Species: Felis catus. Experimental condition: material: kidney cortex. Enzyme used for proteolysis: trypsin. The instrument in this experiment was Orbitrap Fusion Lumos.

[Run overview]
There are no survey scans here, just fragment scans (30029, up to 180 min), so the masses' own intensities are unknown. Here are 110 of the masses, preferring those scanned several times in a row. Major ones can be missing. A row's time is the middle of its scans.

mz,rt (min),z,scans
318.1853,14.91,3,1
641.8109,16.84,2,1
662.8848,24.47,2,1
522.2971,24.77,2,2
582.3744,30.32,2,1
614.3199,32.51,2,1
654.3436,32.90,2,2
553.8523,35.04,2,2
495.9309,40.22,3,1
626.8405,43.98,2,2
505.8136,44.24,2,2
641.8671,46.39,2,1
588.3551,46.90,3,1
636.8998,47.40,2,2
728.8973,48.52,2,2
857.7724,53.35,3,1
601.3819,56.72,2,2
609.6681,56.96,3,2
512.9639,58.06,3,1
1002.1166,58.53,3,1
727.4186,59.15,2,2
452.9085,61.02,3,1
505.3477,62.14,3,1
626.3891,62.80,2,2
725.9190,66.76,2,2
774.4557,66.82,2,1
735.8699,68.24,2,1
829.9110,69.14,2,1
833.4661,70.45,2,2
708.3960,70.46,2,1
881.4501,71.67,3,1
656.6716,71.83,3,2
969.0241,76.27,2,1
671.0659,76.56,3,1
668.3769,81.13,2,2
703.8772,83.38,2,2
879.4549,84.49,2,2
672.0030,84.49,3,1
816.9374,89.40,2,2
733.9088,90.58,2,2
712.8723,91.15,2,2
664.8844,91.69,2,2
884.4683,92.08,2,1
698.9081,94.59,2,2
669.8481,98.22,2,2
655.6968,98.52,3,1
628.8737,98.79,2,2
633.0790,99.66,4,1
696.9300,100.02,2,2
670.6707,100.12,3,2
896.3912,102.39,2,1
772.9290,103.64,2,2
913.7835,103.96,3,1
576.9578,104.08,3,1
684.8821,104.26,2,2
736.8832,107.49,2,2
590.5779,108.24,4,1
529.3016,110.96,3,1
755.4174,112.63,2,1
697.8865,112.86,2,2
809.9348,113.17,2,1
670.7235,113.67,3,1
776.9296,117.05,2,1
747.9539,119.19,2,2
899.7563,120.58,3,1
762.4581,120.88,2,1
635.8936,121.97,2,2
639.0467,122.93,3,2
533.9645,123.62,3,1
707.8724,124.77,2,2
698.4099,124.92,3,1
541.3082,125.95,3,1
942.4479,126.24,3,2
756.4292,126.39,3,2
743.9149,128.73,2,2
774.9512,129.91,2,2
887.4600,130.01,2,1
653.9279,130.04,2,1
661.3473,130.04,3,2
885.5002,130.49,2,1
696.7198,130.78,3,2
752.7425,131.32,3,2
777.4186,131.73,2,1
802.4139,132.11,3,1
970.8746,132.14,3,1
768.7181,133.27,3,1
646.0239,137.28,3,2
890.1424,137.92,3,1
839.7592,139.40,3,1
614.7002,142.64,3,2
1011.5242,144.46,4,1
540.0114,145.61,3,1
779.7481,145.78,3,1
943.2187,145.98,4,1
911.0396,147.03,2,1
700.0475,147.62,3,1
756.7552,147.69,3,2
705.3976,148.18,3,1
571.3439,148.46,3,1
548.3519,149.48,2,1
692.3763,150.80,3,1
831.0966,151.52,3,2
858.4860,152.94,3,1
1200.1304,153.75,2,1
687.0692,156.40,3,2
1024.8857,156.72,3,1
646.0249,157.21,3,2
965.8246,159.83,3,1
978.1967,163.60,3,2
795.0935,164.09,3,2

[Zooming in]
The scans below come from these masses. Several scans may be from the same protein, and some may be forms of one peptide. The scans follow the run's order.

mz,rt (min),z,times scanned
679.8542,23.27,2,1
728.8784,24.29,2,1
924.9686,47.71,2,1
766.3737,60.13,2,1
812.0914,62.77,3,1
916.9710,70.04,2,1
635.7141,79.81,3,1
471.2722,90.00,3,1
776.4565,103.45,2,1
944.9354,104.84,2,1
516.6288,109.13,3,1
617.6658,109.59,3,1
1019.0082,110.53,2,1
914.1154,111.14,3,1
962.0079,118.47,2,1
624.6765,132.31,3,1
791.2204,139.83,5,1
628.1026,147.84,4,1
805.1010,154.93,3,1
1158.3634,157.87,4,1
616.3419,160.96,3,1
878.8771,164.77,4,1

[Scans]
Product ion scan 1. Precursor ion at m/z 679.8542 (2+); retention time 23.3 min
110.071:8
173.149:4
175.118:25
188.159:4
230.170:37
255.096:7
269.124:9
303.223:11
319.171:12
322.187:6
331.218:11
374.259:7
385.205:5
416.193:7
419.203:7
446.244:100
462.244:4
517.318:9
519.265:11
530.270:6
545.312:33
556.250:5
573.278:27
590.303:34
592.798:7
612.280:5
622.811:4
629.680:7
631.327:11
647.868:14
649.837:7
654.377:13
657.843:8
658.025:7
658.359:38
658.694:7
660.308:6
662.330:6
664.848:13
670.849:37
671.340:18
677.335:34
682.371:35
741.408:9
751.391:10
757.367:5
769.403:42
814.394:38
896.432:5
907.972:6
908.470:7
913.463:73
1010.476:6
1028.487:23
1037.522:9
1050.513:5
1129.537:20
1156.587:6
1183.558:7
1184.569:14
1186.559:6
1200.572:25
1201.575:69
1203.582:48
Putative IDs: {"[+229.1629]-TDVHSPGNFR": "near certain"}
Source protein: Neprilysin (MME, A0ABI7WS94)
Identified fragments:
- 175.118: y1
- 322.187: y2
- 590.303: y5
- 677.335: y6
- 814.394: y7
- 913.463: y8
- 1028.487: y9
- 331.218: b1
- 446.244: b2
- 545.312: b3
- 682.371: b4
- 769.403: b5
- 385.205: b5++
- 462.244: b7++
- 1037.522: b8
- 519.265: b8++
- 592.798: b9++
- 419.203: y3-NH3
- 573.278: y5-NH3
- 660.308: y6-NH3
- 896.432: y8-NH3
- 1010.476: y9-H2O
- 751.391: b5-H2O
- 303.223: a1
- 517.318: a3
- 654.377: a4
- 741.408: a5
- 670.849: precursor-H2O++
- 671.340: precursor-NH3++
- 269.124: internal PGN
- 416.193: internal PGNF
- 110.071: immonium H
- 230.170: whole tag

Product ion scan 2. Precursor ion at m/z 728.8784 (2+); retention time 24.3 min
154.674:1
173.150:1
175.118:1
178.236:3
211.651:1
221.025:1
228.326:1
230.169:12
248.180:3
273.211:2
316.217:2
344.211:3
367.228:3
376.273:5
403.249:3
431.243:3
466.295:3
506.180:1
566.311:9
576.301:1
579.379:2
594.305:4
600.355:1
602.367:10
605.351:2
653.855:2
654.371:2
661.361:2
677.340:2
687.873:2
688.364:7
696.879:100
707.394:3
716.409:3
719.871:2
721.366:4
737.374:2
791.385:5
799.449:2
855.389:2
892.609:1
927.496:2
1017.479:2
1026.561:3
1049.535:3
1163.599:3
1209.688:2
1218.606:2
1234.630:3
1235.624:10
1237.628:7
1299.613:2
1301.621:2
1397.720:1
Putative IDs: {"[+229.1629]-NSYM[+15.9949]NPEK[+229.1629]": "near certain"}
Source protein: Neprilysin (MME, A0ABI7WS94)
Identified fragments:
- 376.273: y1
- 602.367: y3
- 716.409: y4
- 344.211: b1
- 431.243: b2
- 594.305: b3
- 855.389: b5
- 799.449: y5-CH4SO
- 1049.535: y7-CH4SO
- 677.340: b4-CH4SO
- 791.385: b5-CH4SO
- 1017.479: b7-CH4SO
- 316.217: a1
- 403.249: a2
- 566.311: a3
- 696.879: precursor-CH4SO++
- 719.871: precursor-H2O++
- 230.169: whole tag

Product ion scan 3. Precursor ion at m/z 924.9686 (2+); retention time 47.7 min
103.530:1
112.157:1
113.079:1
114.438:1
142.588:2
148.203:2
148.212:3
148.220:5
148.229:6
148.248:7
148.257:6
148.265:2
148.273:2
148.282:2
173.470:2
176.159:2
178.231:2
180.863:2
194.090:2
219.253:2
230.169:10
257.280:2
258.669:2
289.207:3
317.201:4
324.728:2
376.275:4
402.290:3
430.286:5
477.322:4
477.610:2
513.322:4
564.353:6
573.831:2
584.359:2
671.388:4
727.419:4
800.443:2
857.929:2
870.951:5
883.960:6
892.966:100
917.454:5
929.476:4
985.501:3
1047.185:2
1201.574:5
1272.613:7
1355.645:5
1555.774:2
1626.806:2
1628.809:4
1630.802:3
Putative IDs: {"[+229.1629]-SLM[+15.9949]ASEEEYSTK[+229.1629]": "near certain"}
Source protein: Tropomyosin 2 (TPM2, A0ABI7X2V9)
Identified fragments:
- 376.275: y1
- 477.322: y2
- 564.353: y3
- 727.419: y4
- 985.501: y6
- 1201.574: y8
- 1272.613: y9
- 317.201: b1
- 430.286: b2
- 1355.645: y10-CH4SO
- 513.322: b3-CH4SO
- 584.359: b4-CH4SO
- 671.388: b5-CH4SO
- 929.476: b7-CH4SO
- 289.207: a1
- 402.290: a2
- 892.966: precursor-CH4SO++
- 230.169: whole tag

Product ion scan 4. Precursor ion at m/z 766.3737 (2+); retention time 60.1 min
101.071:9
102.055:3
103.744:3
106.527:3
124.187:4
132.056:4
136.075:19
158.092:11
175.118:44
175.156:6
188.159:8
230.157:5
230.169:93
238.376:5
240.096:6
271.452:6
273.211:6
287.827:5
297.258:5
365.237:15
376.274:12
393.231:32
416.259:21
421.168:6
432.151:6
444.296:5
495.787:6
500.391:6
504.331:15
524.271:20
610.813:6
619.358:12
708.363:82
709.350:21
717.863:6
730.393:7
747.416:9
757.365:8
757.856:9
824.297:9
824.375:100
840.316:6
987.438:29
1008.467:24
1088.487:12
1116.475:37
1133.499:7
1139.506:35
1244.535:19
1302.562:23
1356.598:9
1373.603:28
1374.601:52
Putative IDs: {"[+229.1629]-YMGQDYEQLR": "near certain"}
Source protein: Calpain-1 catalytic subunit (IARS1, A0ABI7ZY33)
Identified fragments:
- 175.118: y1
- 416.259: y3
- 708.363: y5
- 1008.467: y8
- 1139.506: y9
- 393.231: b1
- 524.271: b2
- 709.350: b4
- 824.375: b5
- 987.438: b6
- 1116.475: b7
- 1244.535: b8
- 158.092: y1-NH3
- 365.237: a1
- 1088.487: a7
- 757.365: precursor-H2O++
- 757.856: precursor-NH3++
- 421.168: internal YEQ
- 432.151: internal MGQD
- 101.071: immonium Q
- 102.055: immonium E
- 136.075: immonium Y
- 230.169: whole tag

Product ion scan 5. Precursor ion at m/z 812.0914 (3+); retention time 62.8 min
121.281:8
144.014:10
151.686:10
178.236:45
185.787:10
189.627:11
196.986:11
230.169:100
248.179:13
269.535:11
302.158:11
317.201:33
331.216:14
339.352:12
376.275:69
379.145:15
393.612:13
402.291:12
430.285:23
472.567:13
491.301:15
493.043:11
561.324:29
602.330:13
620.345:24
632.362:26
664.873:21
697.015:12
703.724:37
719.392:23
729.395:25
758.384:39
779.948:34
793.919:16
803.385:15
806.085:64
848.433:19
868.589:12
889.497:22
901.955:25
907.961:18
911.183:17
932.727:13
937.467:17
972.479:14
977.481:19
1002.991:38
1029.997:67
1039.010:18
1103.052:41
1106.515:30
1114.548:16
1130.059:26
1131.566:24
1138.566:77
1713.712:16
Compared with scan 3, this peptide measures about 585.33 Da heavier. Shared peaks include scan 3's b1, b2 and y1.
Putative IDs: {"[+229.1629]-SLMASEEEYSTK[+229.1629]EDK[+229.1629]": "near certain"}
Source protein: Tropomyosin 2 (TPM2, A0ABI7X2V9)
Identified fragments:
- 376.275: y1
- 491.301: y2
- 620.345: y3
- 664.873: y7++
- 729.395: y8++
- 793.919: y9++
- 901.955: y11++
- 937.467: y12++
- 1002.991: y13++
- 317.201: b1
- 430.285: b2
- 561.324: b3
- 632.362: b4
- 719.392: b5
- 848.433: b6
- 977.481: b7
- 1106.515: b8
- 907.961: b12++
- 972.479: b13++
- 1029.997: b14++
- 602.330: y3-H2O
- 302.158: y3-NH3++
- 402.291: a2
- 806.085: precursor-H2O+++
- 230.169: whole tag

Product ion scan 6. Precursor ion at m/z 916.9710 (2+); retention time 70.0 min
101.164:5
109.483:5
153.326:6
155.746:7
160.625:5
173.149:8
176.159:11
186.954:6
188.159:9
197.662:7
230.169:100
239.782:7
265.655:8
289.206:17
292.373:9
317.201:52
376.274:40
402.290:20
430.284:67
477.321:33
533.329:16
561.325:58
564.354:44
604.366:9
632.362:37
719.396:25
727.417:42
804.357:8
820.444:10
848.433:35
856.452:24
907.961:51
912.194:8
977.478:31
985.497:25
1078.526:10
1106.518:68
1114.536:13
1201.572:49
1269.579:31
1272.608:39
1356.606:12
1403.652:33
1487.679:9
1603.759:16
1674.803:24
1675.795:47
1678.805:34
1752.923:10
Compared with scan 3, this peptide measures about 16.00 Da lighter. The peaks in common include scan 3's b2, y1, y2, y3, y4, y6, y8 and y9.
Putative IDs: {"[+229.1629]-SLMASEEEYSTK[+229.1629]": "near certain"}
Source protein: Tropomyosin 2 (TPM2, A0ABI7X2V9)
Identified fragments:
- 376.274: y1
- 477.321: y2
- 564.354: y3
- 727.417: y4
- 856.452: y5
- 985.497: y6
- 1114.536: y7
- 1201.572: y8
- 1272.608: y9
- 1403.652: y10
- 317.201: b1
- 430.284: b2
- 561.325: b3
- 632.362: b4
- 719.396: b5
- 848.433: b6
- 977.478: b7
- 1106.518: b8
- 1269.579: b9
- 1356.606: b10
- 289.206: a1
- 402.290: a2
- 533.329: a3
- 604.366: a4
- 820.444: a6
- 1078.526: a8
- 907.961: precursor-H2O++
- 230.169: whole tag

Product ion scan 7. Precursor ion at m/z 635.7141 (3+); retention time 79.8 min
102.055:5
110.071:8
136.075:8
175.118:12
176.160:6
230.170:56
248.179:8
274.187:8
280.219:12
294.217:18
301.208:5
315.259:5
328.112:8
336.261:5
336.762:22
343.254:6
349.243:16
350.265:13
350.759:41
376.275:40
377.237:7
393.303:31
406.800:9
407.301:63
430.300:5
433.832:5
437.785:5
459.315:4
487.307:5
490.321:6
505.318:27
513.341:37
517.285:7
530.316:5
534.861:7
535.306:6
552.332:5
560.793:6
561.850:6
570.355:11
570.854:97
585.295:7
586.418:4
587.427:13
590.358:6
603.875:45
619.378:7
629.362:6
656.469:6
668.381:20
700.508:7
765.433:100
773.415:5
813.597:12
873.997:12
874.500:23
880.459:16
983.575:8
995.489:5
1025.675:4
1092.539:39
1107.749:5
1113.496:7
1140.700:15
Putative IDs: {"[+229.1629]-K[+229.1629]LLPDDPYEK[+229.1629]": "near certain"}
Source protein: Glutathione-dependent dehydroascorbate reductase (GSTO1, A0ABI7VZB1)
Identified fragments:
- 376.275: y1
- 505.318: y2
- 668.381: y3
- 765.433: y4
- 880.459: y5
- 995.489: y6
- 1092.539: y7
- 587.427: b1
- 294.217: b1++
- 700.508: b2
- 350.759: b2++
- 813.597: b3
- 407.301: b3++
- 1025.675: b5
- 513.341: b5++
- 1140.700: b6
- 570.854: b6++
- 619.378: b7++
- 487.307: y2-H2O
- 561.850: b6-H2O++
- 328.112: internal PDD
- 102.055: immonium E
- 136.075: immonium Y
- 230.170: whole tag

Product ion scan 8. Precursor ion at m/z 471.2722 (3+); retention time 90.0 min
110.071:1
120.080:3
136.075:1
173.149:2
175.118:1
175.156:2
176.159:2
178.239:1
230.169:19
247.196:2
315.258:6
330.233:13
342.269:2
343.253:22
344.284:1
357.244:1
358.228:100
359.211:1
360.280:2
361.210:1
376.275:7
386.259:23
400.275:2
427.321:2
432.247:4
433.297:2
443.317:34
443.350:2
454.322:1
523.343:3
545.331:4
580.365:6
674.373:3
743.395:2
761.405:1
Putative IDs: {"[+229.1629]-MAIESAGFK[+229.1629]": "very likely"}
Source protein: Calpain-1 catalytic subunit (IARS1, A0ABI7ZY33)
Identified fragments:
- 376.275: y1
- 523.343: y2
- 580.365: y3
- 361.210: b1
- 432.247: b2
- 545.331: b3
- 674.373: b4
- 761.405: b5
- 743.395: b5-H2O
- 120.080: immonium F
- 230.169: whole tag

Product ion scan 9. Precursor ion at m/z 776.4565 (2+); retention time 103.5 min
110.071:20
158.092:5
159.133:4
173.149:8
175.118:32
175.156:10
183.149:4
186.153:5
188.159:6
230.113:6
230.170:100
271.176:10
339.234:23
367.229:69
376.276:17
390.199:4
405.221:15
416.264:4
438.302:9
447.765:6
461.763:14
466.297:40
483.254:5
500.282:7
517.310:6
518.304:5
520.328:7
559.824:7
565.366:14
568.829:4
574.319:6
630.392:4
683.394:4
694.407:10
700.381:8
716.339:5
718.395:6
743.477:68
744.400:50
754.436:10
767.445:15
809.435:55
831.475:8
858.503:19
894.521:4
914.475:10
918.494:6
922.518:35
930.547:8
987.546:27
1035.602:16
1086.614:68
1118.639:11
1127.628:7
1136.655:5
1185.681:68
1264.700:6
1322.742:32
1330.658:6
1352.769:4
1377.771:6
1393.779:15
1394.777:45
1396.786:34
Putative IDs: {"[+229.1629]-HVVEDLITQIR": "near certain"}
Source protein: Neprilysin (MME, A0ABI7WS94)
Identified fragments:
- 175.118: y1
- 416.264: y3
- 517.310: y4
- 630.392: y5
- 743.477: y6
- 858.503: y7
- 987.546: y8
- 1086.614: y9
- 1185.681: y10
- 367.229: b1
- 466.297: b2
- 565.366: b3
- 694.407: b4
- 809.435: b5
- 405.221: b5++
- 922.518: b6
- 461.763: b6++
- 1035.602: b7
- 518.304: b7++
- 1136.655: b8
- 568.829: b8++
- 1264.700: b9
- 158.092: y1-NH3
- 271.176: y2-NH3
- 500.282: y4-NH3
- 1118.639: b8-H2O
- 559.824: b8-H2O++
- 339.234: a1
- 438.302: a2
- 894.521: a6
- 767.445: precursor-H2O++
- 230.113: internal TQ
- 110.071: immonium H
- 230.170: whole tag

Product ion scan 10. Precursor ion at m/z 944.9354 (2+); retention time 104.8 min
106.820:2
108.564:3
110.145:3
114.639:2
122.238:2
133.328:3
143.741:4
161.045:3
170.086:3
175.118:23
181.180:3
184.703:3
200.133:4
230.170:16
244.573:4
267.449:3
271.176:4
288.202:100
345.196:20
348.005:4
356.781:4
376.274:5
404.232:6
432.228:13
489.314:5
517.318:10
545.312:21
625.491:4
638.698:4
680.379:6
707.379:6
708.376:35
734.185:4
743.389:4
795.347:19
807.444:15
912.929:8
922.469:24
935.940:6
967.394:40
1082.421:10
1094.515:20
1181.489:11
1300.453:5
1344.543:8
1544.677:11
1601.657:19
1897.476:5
Putative IDs: {"[+229.1629]-DSLYVDGDC[+57.0215]TMDIR": "near certain"}
Source protein: Profilin (PFN2, A0ABI7Y551)
Identified fragments:
- 175.118: y1
- 288.202: y2
- 795.347: y6
- 967.394: y8
- 1082.421: y9
- 1181.489: y10
- 1344.543: y11
- 1544.677: y13
- 345.196: b1
- 432.228: b2
- 545.312: b3
- 708.376: b4
- 807.444: b5
- 922.469: b6
- 1094.515: b8
- 1601.657: b12
- 271.176: y2-NH3
- 404.232: a2
- 517.318: a3
- 680.379: a4
- 230.170: whole tag

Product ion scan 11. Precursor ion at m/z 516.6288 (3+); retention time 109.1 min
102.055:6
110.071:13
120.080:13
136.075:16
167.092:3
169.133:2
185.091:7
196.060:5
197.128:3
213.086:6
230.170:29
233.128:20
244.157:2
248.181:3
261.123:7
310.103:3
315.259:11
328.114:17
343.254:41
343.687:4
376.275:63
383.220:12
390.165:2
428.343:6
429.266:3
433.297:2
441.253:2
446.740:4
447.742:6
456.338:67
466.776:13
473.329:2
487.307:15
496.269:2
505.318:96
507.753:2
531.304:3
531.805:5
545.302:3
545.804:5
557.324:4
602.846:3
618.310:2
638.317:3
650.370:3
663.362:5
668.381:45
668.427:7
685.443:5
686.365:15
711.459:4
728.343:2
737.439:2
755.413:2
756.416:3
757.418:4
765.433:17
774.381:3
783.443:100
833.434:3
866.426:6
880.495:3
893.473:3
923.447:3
Against scan 7, this peptide measures about 357.26 Da lighter. Recurring here: that scan's y1, y2, y3 and y4. Shifted by that mass: that scan's b2 to 343.254 (b1 here), b3 to 456.338 (b2 here), b6 to 783.443 (b5 here).
Putative IDs: {"[+229.1629]-LLPDDPYEK[+229.1629]": "near certain"}
Source protein: Glutathione-dependent dehydroascorbate reductase (GSTO1, A0ABI7VZB1)
Identified fragments:
- 376.275: y1
- 505.318: y2
- 668.381: y3
- 765.433: y4
- 383.220: y4++
- 343.254: b1
- 456.338: b2
- 783.443: b5
- 880.495: b6
- 487.307: y2-H2O
- 244.157: y2-H2O++
- 650.370: y3-H2O
- 315.259: a1
- 428.343: a2
- 185.091: internal PD-CO
- 213.086: internal PD
- 233.128: internal PY-CO
- 261.123: internal PY
- 328.114: internal PDD
- 390.165: internal PYE
- 102.055: immonium E
- 136.075: immonium Y
- 230.170: whole tag

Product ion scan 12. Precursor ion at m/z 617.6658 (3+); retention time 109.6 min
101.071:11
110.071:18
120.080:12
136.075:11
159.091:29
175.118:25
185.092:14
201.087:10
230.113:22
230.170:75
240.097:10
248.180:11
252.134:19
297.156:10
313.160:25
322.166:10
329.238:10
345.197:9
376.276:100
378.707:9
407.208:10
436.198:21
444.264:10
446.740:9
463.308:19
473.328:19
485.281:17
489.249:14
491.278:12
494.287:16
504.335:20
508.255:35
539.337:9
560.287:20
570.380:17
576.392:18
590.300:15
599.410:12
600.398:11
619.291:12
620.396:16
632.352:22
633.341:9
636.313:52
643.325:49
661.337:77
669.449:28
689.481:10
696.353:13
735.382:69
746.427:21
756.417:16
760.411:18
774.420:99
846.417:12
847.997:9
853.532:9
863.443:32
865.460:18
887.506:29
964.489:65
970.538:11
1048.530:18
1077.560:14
Putative IDs: {"[+229.1629]-DNTTLLTQVQTTMR": "near certain"}
Source protein: Dynactin subunit 2 (DCTN2, A0ABI7YXV2)
Identified fragments:
- 175.118: y1
- 407.208: y3
- 508.255: y4
- 636.313: y5
- 735.382: y6
- 863.443: y7
- 964.489: y8
- 345.197: b1
- 560.287: b3
- 661.337: b4
- 774.420: b5
- 887.506: b6
- 619.291: y5-NH3
- 846.417: y7-NH3
- 643.325: b4-H2O
- 970.538: b7-H2O
- 633.341: a4
- 746.427: a5
- 230.113: internal TQ
- 101.071: immonium Q
- 230.170: whole tag

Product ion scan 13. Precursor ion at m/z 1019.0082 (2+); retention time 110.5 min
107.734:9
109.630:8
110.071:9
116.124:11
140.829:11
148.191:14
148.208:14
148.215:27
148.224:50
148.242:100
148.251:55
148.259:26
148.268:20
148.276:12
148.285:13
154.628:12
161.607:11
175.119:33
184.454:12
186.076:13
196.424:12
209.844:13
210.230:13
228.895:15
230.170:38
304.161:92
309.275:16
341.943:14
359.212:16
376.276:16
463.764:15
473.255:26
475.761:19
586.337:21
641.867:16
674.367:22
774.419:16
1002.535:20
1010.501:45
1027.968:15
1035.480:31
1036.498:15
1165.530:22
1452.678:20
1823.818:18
Putative IDs: {"[+229.1629]-ENLSTVEGNFANIDER": "very likely"}
Source protein: Dynactin subunit 2 (DCTN2, A0ABI7YXV2)
Identified fragments:
- 175.119: y1
- 304.161: y2
- 1035.480: y9
- 359.212: b1
- 473.255: b2
- 586.337: b3
- 774.419: b5
- 1002.535: b7
- 1010.501: precursor-NH3++
- 230.170: whole tag

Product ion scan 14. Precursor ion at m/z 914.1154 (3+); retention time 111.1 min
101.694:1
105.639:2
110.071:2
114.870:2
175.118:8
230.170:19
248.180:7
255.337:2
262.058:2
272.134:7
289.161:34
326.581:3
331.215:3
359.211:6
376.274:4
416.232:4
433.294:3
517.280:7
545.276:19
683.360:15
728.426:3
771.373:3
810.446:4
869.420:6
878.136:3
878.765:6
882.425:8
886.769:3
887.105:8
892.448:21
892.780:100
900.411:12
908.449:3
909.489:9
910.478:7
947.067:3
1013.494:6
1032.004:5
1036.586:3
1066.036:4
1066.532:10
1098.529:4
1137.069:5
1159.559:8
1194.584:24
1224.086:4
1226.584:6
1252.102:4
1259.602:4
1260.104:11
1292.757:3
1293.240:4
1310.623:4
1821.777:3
Putative IDs: unidentified

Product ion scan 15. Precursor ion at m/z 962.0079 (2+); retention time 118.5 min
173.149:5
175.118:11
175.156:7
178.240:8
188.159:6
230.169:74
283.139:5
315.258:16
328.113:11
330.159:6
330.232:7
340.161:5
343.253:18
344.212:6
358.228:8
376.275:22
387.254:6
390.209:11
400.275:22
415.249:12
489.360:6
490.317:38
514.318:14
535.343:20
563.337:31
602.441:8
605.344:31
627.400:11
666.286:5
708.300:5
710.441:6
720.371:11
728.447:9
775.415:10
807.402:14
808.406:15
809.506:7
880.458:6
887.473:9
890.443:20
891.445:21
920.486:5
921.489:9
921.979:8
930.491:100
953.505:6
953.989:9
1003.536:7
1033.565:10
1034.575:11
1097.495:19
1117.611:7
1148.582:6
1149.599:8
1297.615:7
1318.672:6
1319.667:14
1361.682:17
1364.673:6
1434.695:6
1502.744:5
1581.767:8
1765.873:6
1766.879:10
Putative IDs: {"[+229.1629]-IGYPDDIISN[+0.9840]DNK[+229.1629]": "near certain"}
Source protein: Neprilysin (MME, A0ABI7WS94)
Identified fragments:
- 376.275: y1
- 490.317: y2
- 605.344: y3
- 720.371: y4
- 807.402: y5
- 920.486: y6
- 1033.565: y7
- 343.253: b1
- 400.275: b2
- 563.337: b3
- 775.415: b5
- 890.443: b6
- 1318.672: b10
- 315.258: a1
- 535.343: a3
- 328.113: internal PDD
- 230.169: whole tag
- 891.445: b6 isotope
- 1034.575: y7 isotope

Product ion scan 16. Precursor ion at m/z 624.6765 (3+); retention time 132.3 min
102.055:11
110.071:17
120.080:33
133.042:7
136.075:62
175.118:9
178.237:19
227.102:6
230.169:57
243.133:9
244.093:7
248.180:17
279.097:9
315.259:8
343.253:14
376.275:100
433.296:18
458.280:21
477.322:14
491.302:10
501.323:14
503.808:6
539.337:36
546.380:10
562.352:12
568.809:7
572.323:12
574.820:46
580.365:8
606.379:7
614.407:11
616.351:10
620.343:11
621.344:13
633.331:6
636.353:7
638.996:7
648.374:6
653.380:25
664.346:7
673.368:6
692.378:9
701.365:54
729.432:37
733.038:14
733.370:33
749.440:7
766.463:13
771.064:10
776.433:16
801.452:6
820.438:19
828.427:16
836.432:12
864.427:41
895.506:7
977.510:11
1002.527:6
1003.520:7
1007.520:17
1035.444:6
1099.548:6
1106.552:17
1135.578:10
Putative IDs: {"[+229.1629]-LN[+0.9840]NEYLELNYK[+229.1629]": "near certain"}
Source protein: Neprilysin (MME, A0ABI7WS94)
Identified fragments:
- 376.275: y1
- 539.337: y2
- 653.380: y3
- 766.463: y4
- 895.506: y5
- 343.253: b1
- 458.280: b2
- 572.323: b3
- 701.365: b4
- 864.427: b5
- 977.510: b6
- 1106.552: b7
- 636.353: y3-NH3
- 749.440: y4-NH3
- 315.259: a1
- 673.368: a4
- 836.432: a5
- 102.055: immonium E
- 136.075: immonium Y
- 230.169: whole tag

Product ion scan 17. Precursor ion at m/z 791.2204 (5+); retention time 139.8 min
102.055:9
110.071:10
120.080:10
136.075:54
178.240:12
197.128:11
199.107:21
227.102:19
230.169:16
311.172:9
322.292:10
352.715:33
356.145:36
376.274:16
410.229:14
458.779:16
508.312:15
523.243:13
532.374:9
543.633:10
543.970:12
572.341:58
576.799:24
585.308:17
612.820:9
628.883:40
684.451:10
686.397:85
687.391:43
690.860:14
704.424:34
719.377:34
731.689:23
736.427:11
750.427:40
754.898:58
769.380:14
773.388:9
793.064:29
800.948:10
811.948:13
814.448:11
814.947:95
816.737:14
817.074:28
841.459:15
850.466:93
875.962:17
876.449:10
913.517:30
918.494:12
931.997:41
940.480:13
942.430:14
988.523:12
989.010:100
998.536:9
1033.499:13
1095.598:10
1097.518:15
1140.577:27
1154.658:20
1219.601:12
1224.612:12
Putative IDs: {"[+229.1629]-K[+229.1629]DVDVQIDQEAYLPEEIAGGVEIYN[+0.9840]GDRK[+229.1629]": "near certain"}
Source protein: ATPase H+ transporting V1 subunit E1 (ATP6V1E1, A0ABI7Z0R8)
Identified fragments:
- 376.274: y1
- 532.374: y2
- 704.424: y4
- 352.715: y4++
- 410.229: y5++
- 1095.598: y7
- 612.820: y8++
- 719.377: y11++
- 754.898: y12++
- 875.962: y14++
- 940.480: y15++
- 989.010: y16++
- 458.779: b4++
- 508.312: b5++
- 572.341: b6++
- 628.883: b7++
- 686.397: b8++
- 750.427: b9++
- 814.947: b10++
- 850.466: b11++
- 931.997: b12++
- 687.391: y4-NH3
- 841.459: b11-H2O++
- 199.107: internal PE-CO
- 227.102: internal PE
- 356.145: internal PEE
- 102.055: immonium E
- 136.075: immonium Y
- 230.169: whole tag

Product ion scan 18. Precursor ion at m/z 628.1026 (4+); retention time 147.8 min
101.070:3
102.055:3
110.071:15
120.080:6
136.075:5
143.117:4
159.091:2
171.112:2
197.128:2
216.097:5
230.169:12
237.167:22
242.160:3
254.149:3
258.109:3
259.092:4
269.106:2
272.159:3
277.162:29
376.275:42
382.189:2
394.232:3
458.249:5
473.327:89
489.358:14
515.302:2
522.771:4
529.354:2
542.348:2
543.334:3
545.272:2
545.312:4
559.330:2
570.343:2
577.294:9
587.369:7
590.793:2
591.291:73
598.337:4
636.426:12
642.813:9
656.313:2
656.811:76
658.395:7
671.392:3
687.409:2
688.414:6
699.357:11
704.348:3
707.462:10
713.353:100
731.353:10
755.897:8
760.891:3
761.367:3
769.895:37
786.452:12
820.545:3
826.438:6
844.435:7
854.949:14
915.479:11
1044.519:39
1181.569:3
Putative IDs: {"[+229.1629]-EEGWLAEHMLILGITNPK[+229.1629]": "near certain"}
Source protein: Phosphoenolpyruvate carboxykinase, cytosolic [GTP] (PCK1, A0ABI7WKA3)
Identified fragments:
- 376.275: y1
- 473.327: y2
- 237.167: y2++
- 587.369: y3
- 688.414: y4
- 545.272: b3
- 731.353: b4
- 844.435: b5
- 915.479: b6
- 1044.519: b7
- 1181.569: b8
- 591.291: b8++
- 656.811: b9++
- 713.353: b10++
- 769.895: b11++
- 826.438: b12++
- 854.949: b13++
- 570.343: y3-NH3
- 671.392: y4-NH3
- 704.348: b10-H2O++
- 760.891: b11-H2O++
- 143.117: internal LG-CO
- 171.112: internal LG
- 216.097: internal TN
- 254.149: internal GIT-H2O
- 269.106: internal HM
- 272.159: internal GIT
- 382.189: internal HML
- 102.055: immonium E
- 110.071: immonium H
- 159.091: immonium W
- 230.169: whole tag

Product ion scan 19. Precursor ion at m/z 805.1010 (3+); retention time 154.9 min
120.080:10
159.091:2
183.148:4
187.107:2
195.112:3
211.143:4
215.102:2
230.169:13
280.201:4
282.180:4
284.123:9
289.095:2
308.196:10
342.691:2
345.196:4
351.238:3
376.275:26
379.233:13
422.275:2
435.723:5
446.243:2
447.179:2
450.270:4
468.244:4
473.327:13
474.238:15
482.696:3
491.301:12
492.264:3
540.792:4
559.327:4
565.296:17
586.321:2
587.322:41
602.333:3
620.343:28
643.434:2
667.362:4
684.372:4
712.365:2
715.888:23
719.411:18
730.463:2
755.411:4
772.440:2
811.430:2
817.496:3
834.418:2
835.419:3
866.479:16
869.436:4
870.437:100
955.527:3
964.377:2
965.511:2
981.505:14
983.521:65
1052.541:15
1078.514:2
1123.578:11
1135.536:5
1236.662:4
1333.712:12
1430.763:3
Putative IDs: {"[+229.1629]-DELPADLPPLAADFVEDK[+229.1629]": "likely"}
Identified fragments:
- 376.275: y1
- 491.301: y2
- 620.343: y3
- 719.411: y4
- 866.479: y5
- 981.505: y6
- 1052.541: y7
- 1123.578: y8
- 1236.662: y9
- 1333.712: y10
- 667.362: y10++
- 1430.763: y11
- 715.888: y11++
- 345.196: b1
- 474.238: b2
- 587.322: b3
- 684.372: b4
- 755.411: b5
- 870.437: b6
- 983.521: b7
- 602.333: y3-H2O
- 965.511: b7-H2O
- 446.243: a2
- 559.327: a3
- 955.527: a7
- 183.148: internal LP-CO
- 195.112: internal PP
- 211.143: internal LP
- 282.180: internal LPA
- 284.123: internal PAD
- 308.196: internal LPP
- 379.233: internal PPLA
- 450.270: internal PPLAA
- 468.244: internal PLAAD
- 565.296: internal PPLAAD
- 120.080: immonium F
- 230.169: whole tag

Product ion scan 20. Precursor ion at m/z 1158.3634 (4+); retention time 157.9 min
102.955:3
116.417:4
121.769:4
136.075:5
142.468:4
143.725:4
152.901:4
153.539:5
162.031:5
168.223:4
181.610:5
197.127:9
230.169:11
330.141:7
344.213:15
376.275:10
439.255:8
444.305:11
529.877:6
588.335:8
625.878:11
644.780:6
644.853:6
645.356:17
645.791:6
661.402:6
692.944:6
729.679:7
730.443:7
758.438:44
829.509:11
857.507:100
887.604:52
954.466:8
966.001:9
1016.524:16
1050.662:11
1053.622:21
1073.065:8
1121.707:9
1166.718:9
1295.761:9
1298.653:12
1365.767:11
Putative IDs: {"[+229.1629]-NPFGLVPVLENSQGQLIYESAITC[+57.0215]EYLDEAYPGK[+229.1629]K[+229.1629]": "near certain"}
Source protein: Glutathione-dependent dehydroascorbate reductase (GSTO1, A0ABI7VZB1)
Identified fragments:
- 376.275: y1
- 887.604: y4
- 444.305: y4++
- 1050.662: y5
- 1121.707: y6
- 625.878: y7++
- 1365.767: y8
- 966.001: y12++
- 1016.524: y13++
- 1073.065: y14++
- 344.213: b1
- 588.335: b3
- 645.356: b4
- 758.438: b5
- 857.507: b6
- 1053.622: b8
- 1166.718: b9
- 1295.761: b10
- 730.443: a5
- 829.509: a6
- 197.127: internal VP
- 330.141: internal NSQ
- 439.255: internal PVLE
- 136.075: immonium Y
- 230.169: whole tag

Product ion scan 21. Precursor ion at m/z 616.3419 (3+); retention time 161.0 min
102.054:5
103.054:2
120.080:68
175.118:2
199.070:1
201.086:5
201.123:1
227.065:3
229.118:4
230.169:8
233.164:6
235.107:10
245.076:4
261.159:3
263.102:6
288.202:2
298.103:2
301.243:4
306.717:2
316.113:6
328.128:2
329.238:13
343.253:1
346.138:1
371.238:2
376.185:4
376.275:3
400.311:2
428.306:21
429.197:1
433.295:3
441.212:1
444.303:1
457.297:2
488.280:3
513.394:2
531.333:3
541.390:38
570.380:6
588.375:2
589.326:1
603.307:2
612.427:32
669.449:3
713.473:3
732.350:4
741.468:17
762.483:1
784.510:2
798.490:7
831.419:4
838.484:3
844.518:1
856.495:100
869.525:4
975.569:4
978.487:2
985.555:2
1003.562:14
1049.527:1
Putative IDs: {"[+229.1629]-LNLVEAFVEDAELR": "near certain"}
Source protein: DNA mismatch repair protein (MSH2, A0ABI7X5L3)
Identified fragments:
- 175.118: y1
- 288.202: y2
- 488.280: y4
- 603.307: y5
- 732.350: y6
- 831.419: y7
- 978.487: y8
- 1049.527: y9
- 343.253: b1
- 457.297: b2
- 570.380: b3
- 669.449: b4
- 798.490: b5
- 869.525: b6
- 298.103: internal EDA-H2O
- 316.113: internal EDA
- 376.185: internal FVE
- 429.197: internal DAEL
- 102.054: immonium E
- 120.080: immonium F
- 230.169: whole tag

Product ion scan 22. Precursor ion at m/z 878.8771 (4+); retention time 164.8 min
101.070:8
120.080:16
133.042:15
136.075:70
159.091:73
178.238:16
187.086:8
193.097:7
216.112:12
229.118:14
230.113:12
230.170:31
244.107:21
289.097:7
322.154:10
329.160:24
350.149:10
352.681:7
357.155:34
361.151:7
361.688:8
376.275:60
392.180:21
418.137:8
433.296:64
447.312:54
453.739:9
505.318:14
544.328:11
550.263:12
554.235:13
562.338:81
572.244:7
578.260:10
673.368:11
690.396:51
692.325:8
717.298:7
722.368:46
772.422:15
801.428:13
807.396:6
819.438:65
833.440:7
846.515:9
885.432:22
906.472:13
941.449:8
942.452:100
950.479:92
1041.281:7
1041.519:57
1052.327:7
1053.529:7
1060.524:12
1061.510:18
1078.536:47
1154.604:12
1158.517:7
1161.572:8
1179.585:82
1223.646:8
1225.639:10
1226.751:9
Putative IDs: {"[+42.0106]-AGWQSYVDNLMC[+57.0215]DGC[+57.0215]C[+57.0215]QEAAIVGYC[+57.0215]DAK[+229.1629]": "very likely"}
Source protein: Profilin (PFN2, A0ABI7Y551)
Identified fragments:
- 376.275: y1
- 447.312: y2
- 562.338: y3
- 722.368: y4
- 361.688: y4++
- 885.432: y5
- 942.452: y6
- 1041.519: y7
- 1154.604: y8
- 1225.639: y9
- 357.155: b3
- 572.244: b5
- 544.328: y3-H2O
- 352.681: y4-H2O++
- 554.235: b5-H2O
- 717.298: b6-H2O
- 1158.517: b10-H2O
- 329.160: a3
- 216.112: internal GW-CO
- 244.107: internal GW
- 289.097: internal C[+57.0215]Q
- 418.137: internal C[+57.0215]QE
- 101.070: immonium Q
- 133.042: immonium C(cam)
- 136.075: immonium Y
- 159.091: immonium W
- 230.170: whole tag

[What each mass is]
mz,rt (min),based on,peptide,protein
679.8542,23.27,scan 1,[+229.1629]-TDVHSPGNFR,MME
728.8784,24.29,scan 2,[+229.1629]-NSYM[+15.9949]NPEK[+229.1629],MME
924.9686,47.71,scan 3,[+229.1629]-SLM[+15.9949]ASEEEYSTK[+229.1629],TPM2
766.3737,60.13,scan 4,[+229.1629]-YMGQDYEQLR,IARS1
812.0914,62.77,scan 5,[+229.1629]-SLMASEEEYSTK[+229.1629]EDK[+229.1629],TPM2
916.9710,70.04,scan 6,[+229.1629]-SLMASEEEYSTK[+229.1629],TPM2
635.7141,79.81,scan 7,[+229.1629]-K[+229.1629]LLPDDPYEK[+229.1629],GSTO1
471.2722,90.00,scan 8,[+229.1629]-MAIESAGFK[+229.1629],IARS1
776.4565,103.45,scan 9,[+229.1629]-HVVEDLITQIR,MME
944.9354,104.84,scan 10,[+229.1629]-DSLYVDGDC[+57.0215]TMDIR,PFN2
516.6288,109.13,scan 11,[+229.1629]-LLPDDPYEK[+229.1629],GSTO1
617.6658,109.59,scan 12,[+229.1629]-DNTTLLTQVQTTMR,DCTN2
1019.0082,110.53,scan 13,[+229.1629]-ENLSTVEGNFANIDER,DCTN2
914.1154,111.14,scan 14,no label,-
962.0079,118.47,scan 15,[+229.1629]-IGYPDDIISN[+0.9840]DNK[+229.1629],MME
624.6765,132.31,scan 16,[+229.1629]-LN[+0.9840]NEYLELNYK[+229.1629],MME
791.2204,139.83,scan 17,[+229.1629]-K[+229.1629]DVDVQIDQEAYLPEEIAGGVEIYN[+0.9840]GDRK[+229.1629],ATP6V1E1
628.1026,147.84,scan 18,[+229.1629]-EEGWLAEHMLILGITNPK[+229.1629],PCK1
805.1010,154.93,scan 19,[+229.1629]-DELPADLPPLAADFVEDK[+229.1629] (uncertain),-
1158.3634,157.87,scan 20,[+229.1629]-NPFGLVPVLENSQGQLIYESAITC[+57.0215]EYLDEAYPGK[+229.1629]K[+229.1629],GSTO1
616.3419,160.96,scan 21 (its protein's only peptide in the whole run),[+229.1629]-LNLVEAFVEDAELR,MSH2 (rests on one peptide)
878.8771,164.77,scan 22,[+42.0106]-AGWQSYVDNLMC[+57.0215]DGC[+57.0215]C[+57.0215]QEAAIVGYC[+57.0215]DAK[+229.1629],PFN2

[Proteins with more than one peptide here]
- Scans 1, 2, 9, 15 and 16: 5 peptides of Neprilysin (MME, A0ABI7WS94). These scans cover residues 437-447, 479-502, 708-717 and 737-744 of its 749 residues.
- Scans 3, 5 and 6: 2 peptides of Tropomyosin 2 (TPM2, A0ABI7X2V9). These scans cover residues 206-220 of its 284 residues.
- Scans 4 and 8: 2 peptides of Calpain-1 catalytic subunit (IARS1, A0ABI7ZY33). These scans cover residues 123-132 and 730-738 of its 802 residues.
- Scans 7, 11 and 20: 3 peptides of Glutathione-dependent dehydroascorbate reductase (GSTO1, A0ABI7VZB1). These scans cover residues 142-185 of its 316 residues.
- Scans 10 and 22: 2 peptides of Profilin (PFN2, A0ABI7Y551). These scans cover residues 2-29 and 76-89 of its 188 residues.
- Scans 12 and 13: 2 peptides of Dynactin subunit 2 (DCTN2, A0ABI7YXV2). These scans cover residues 370-399 of its 441 residues.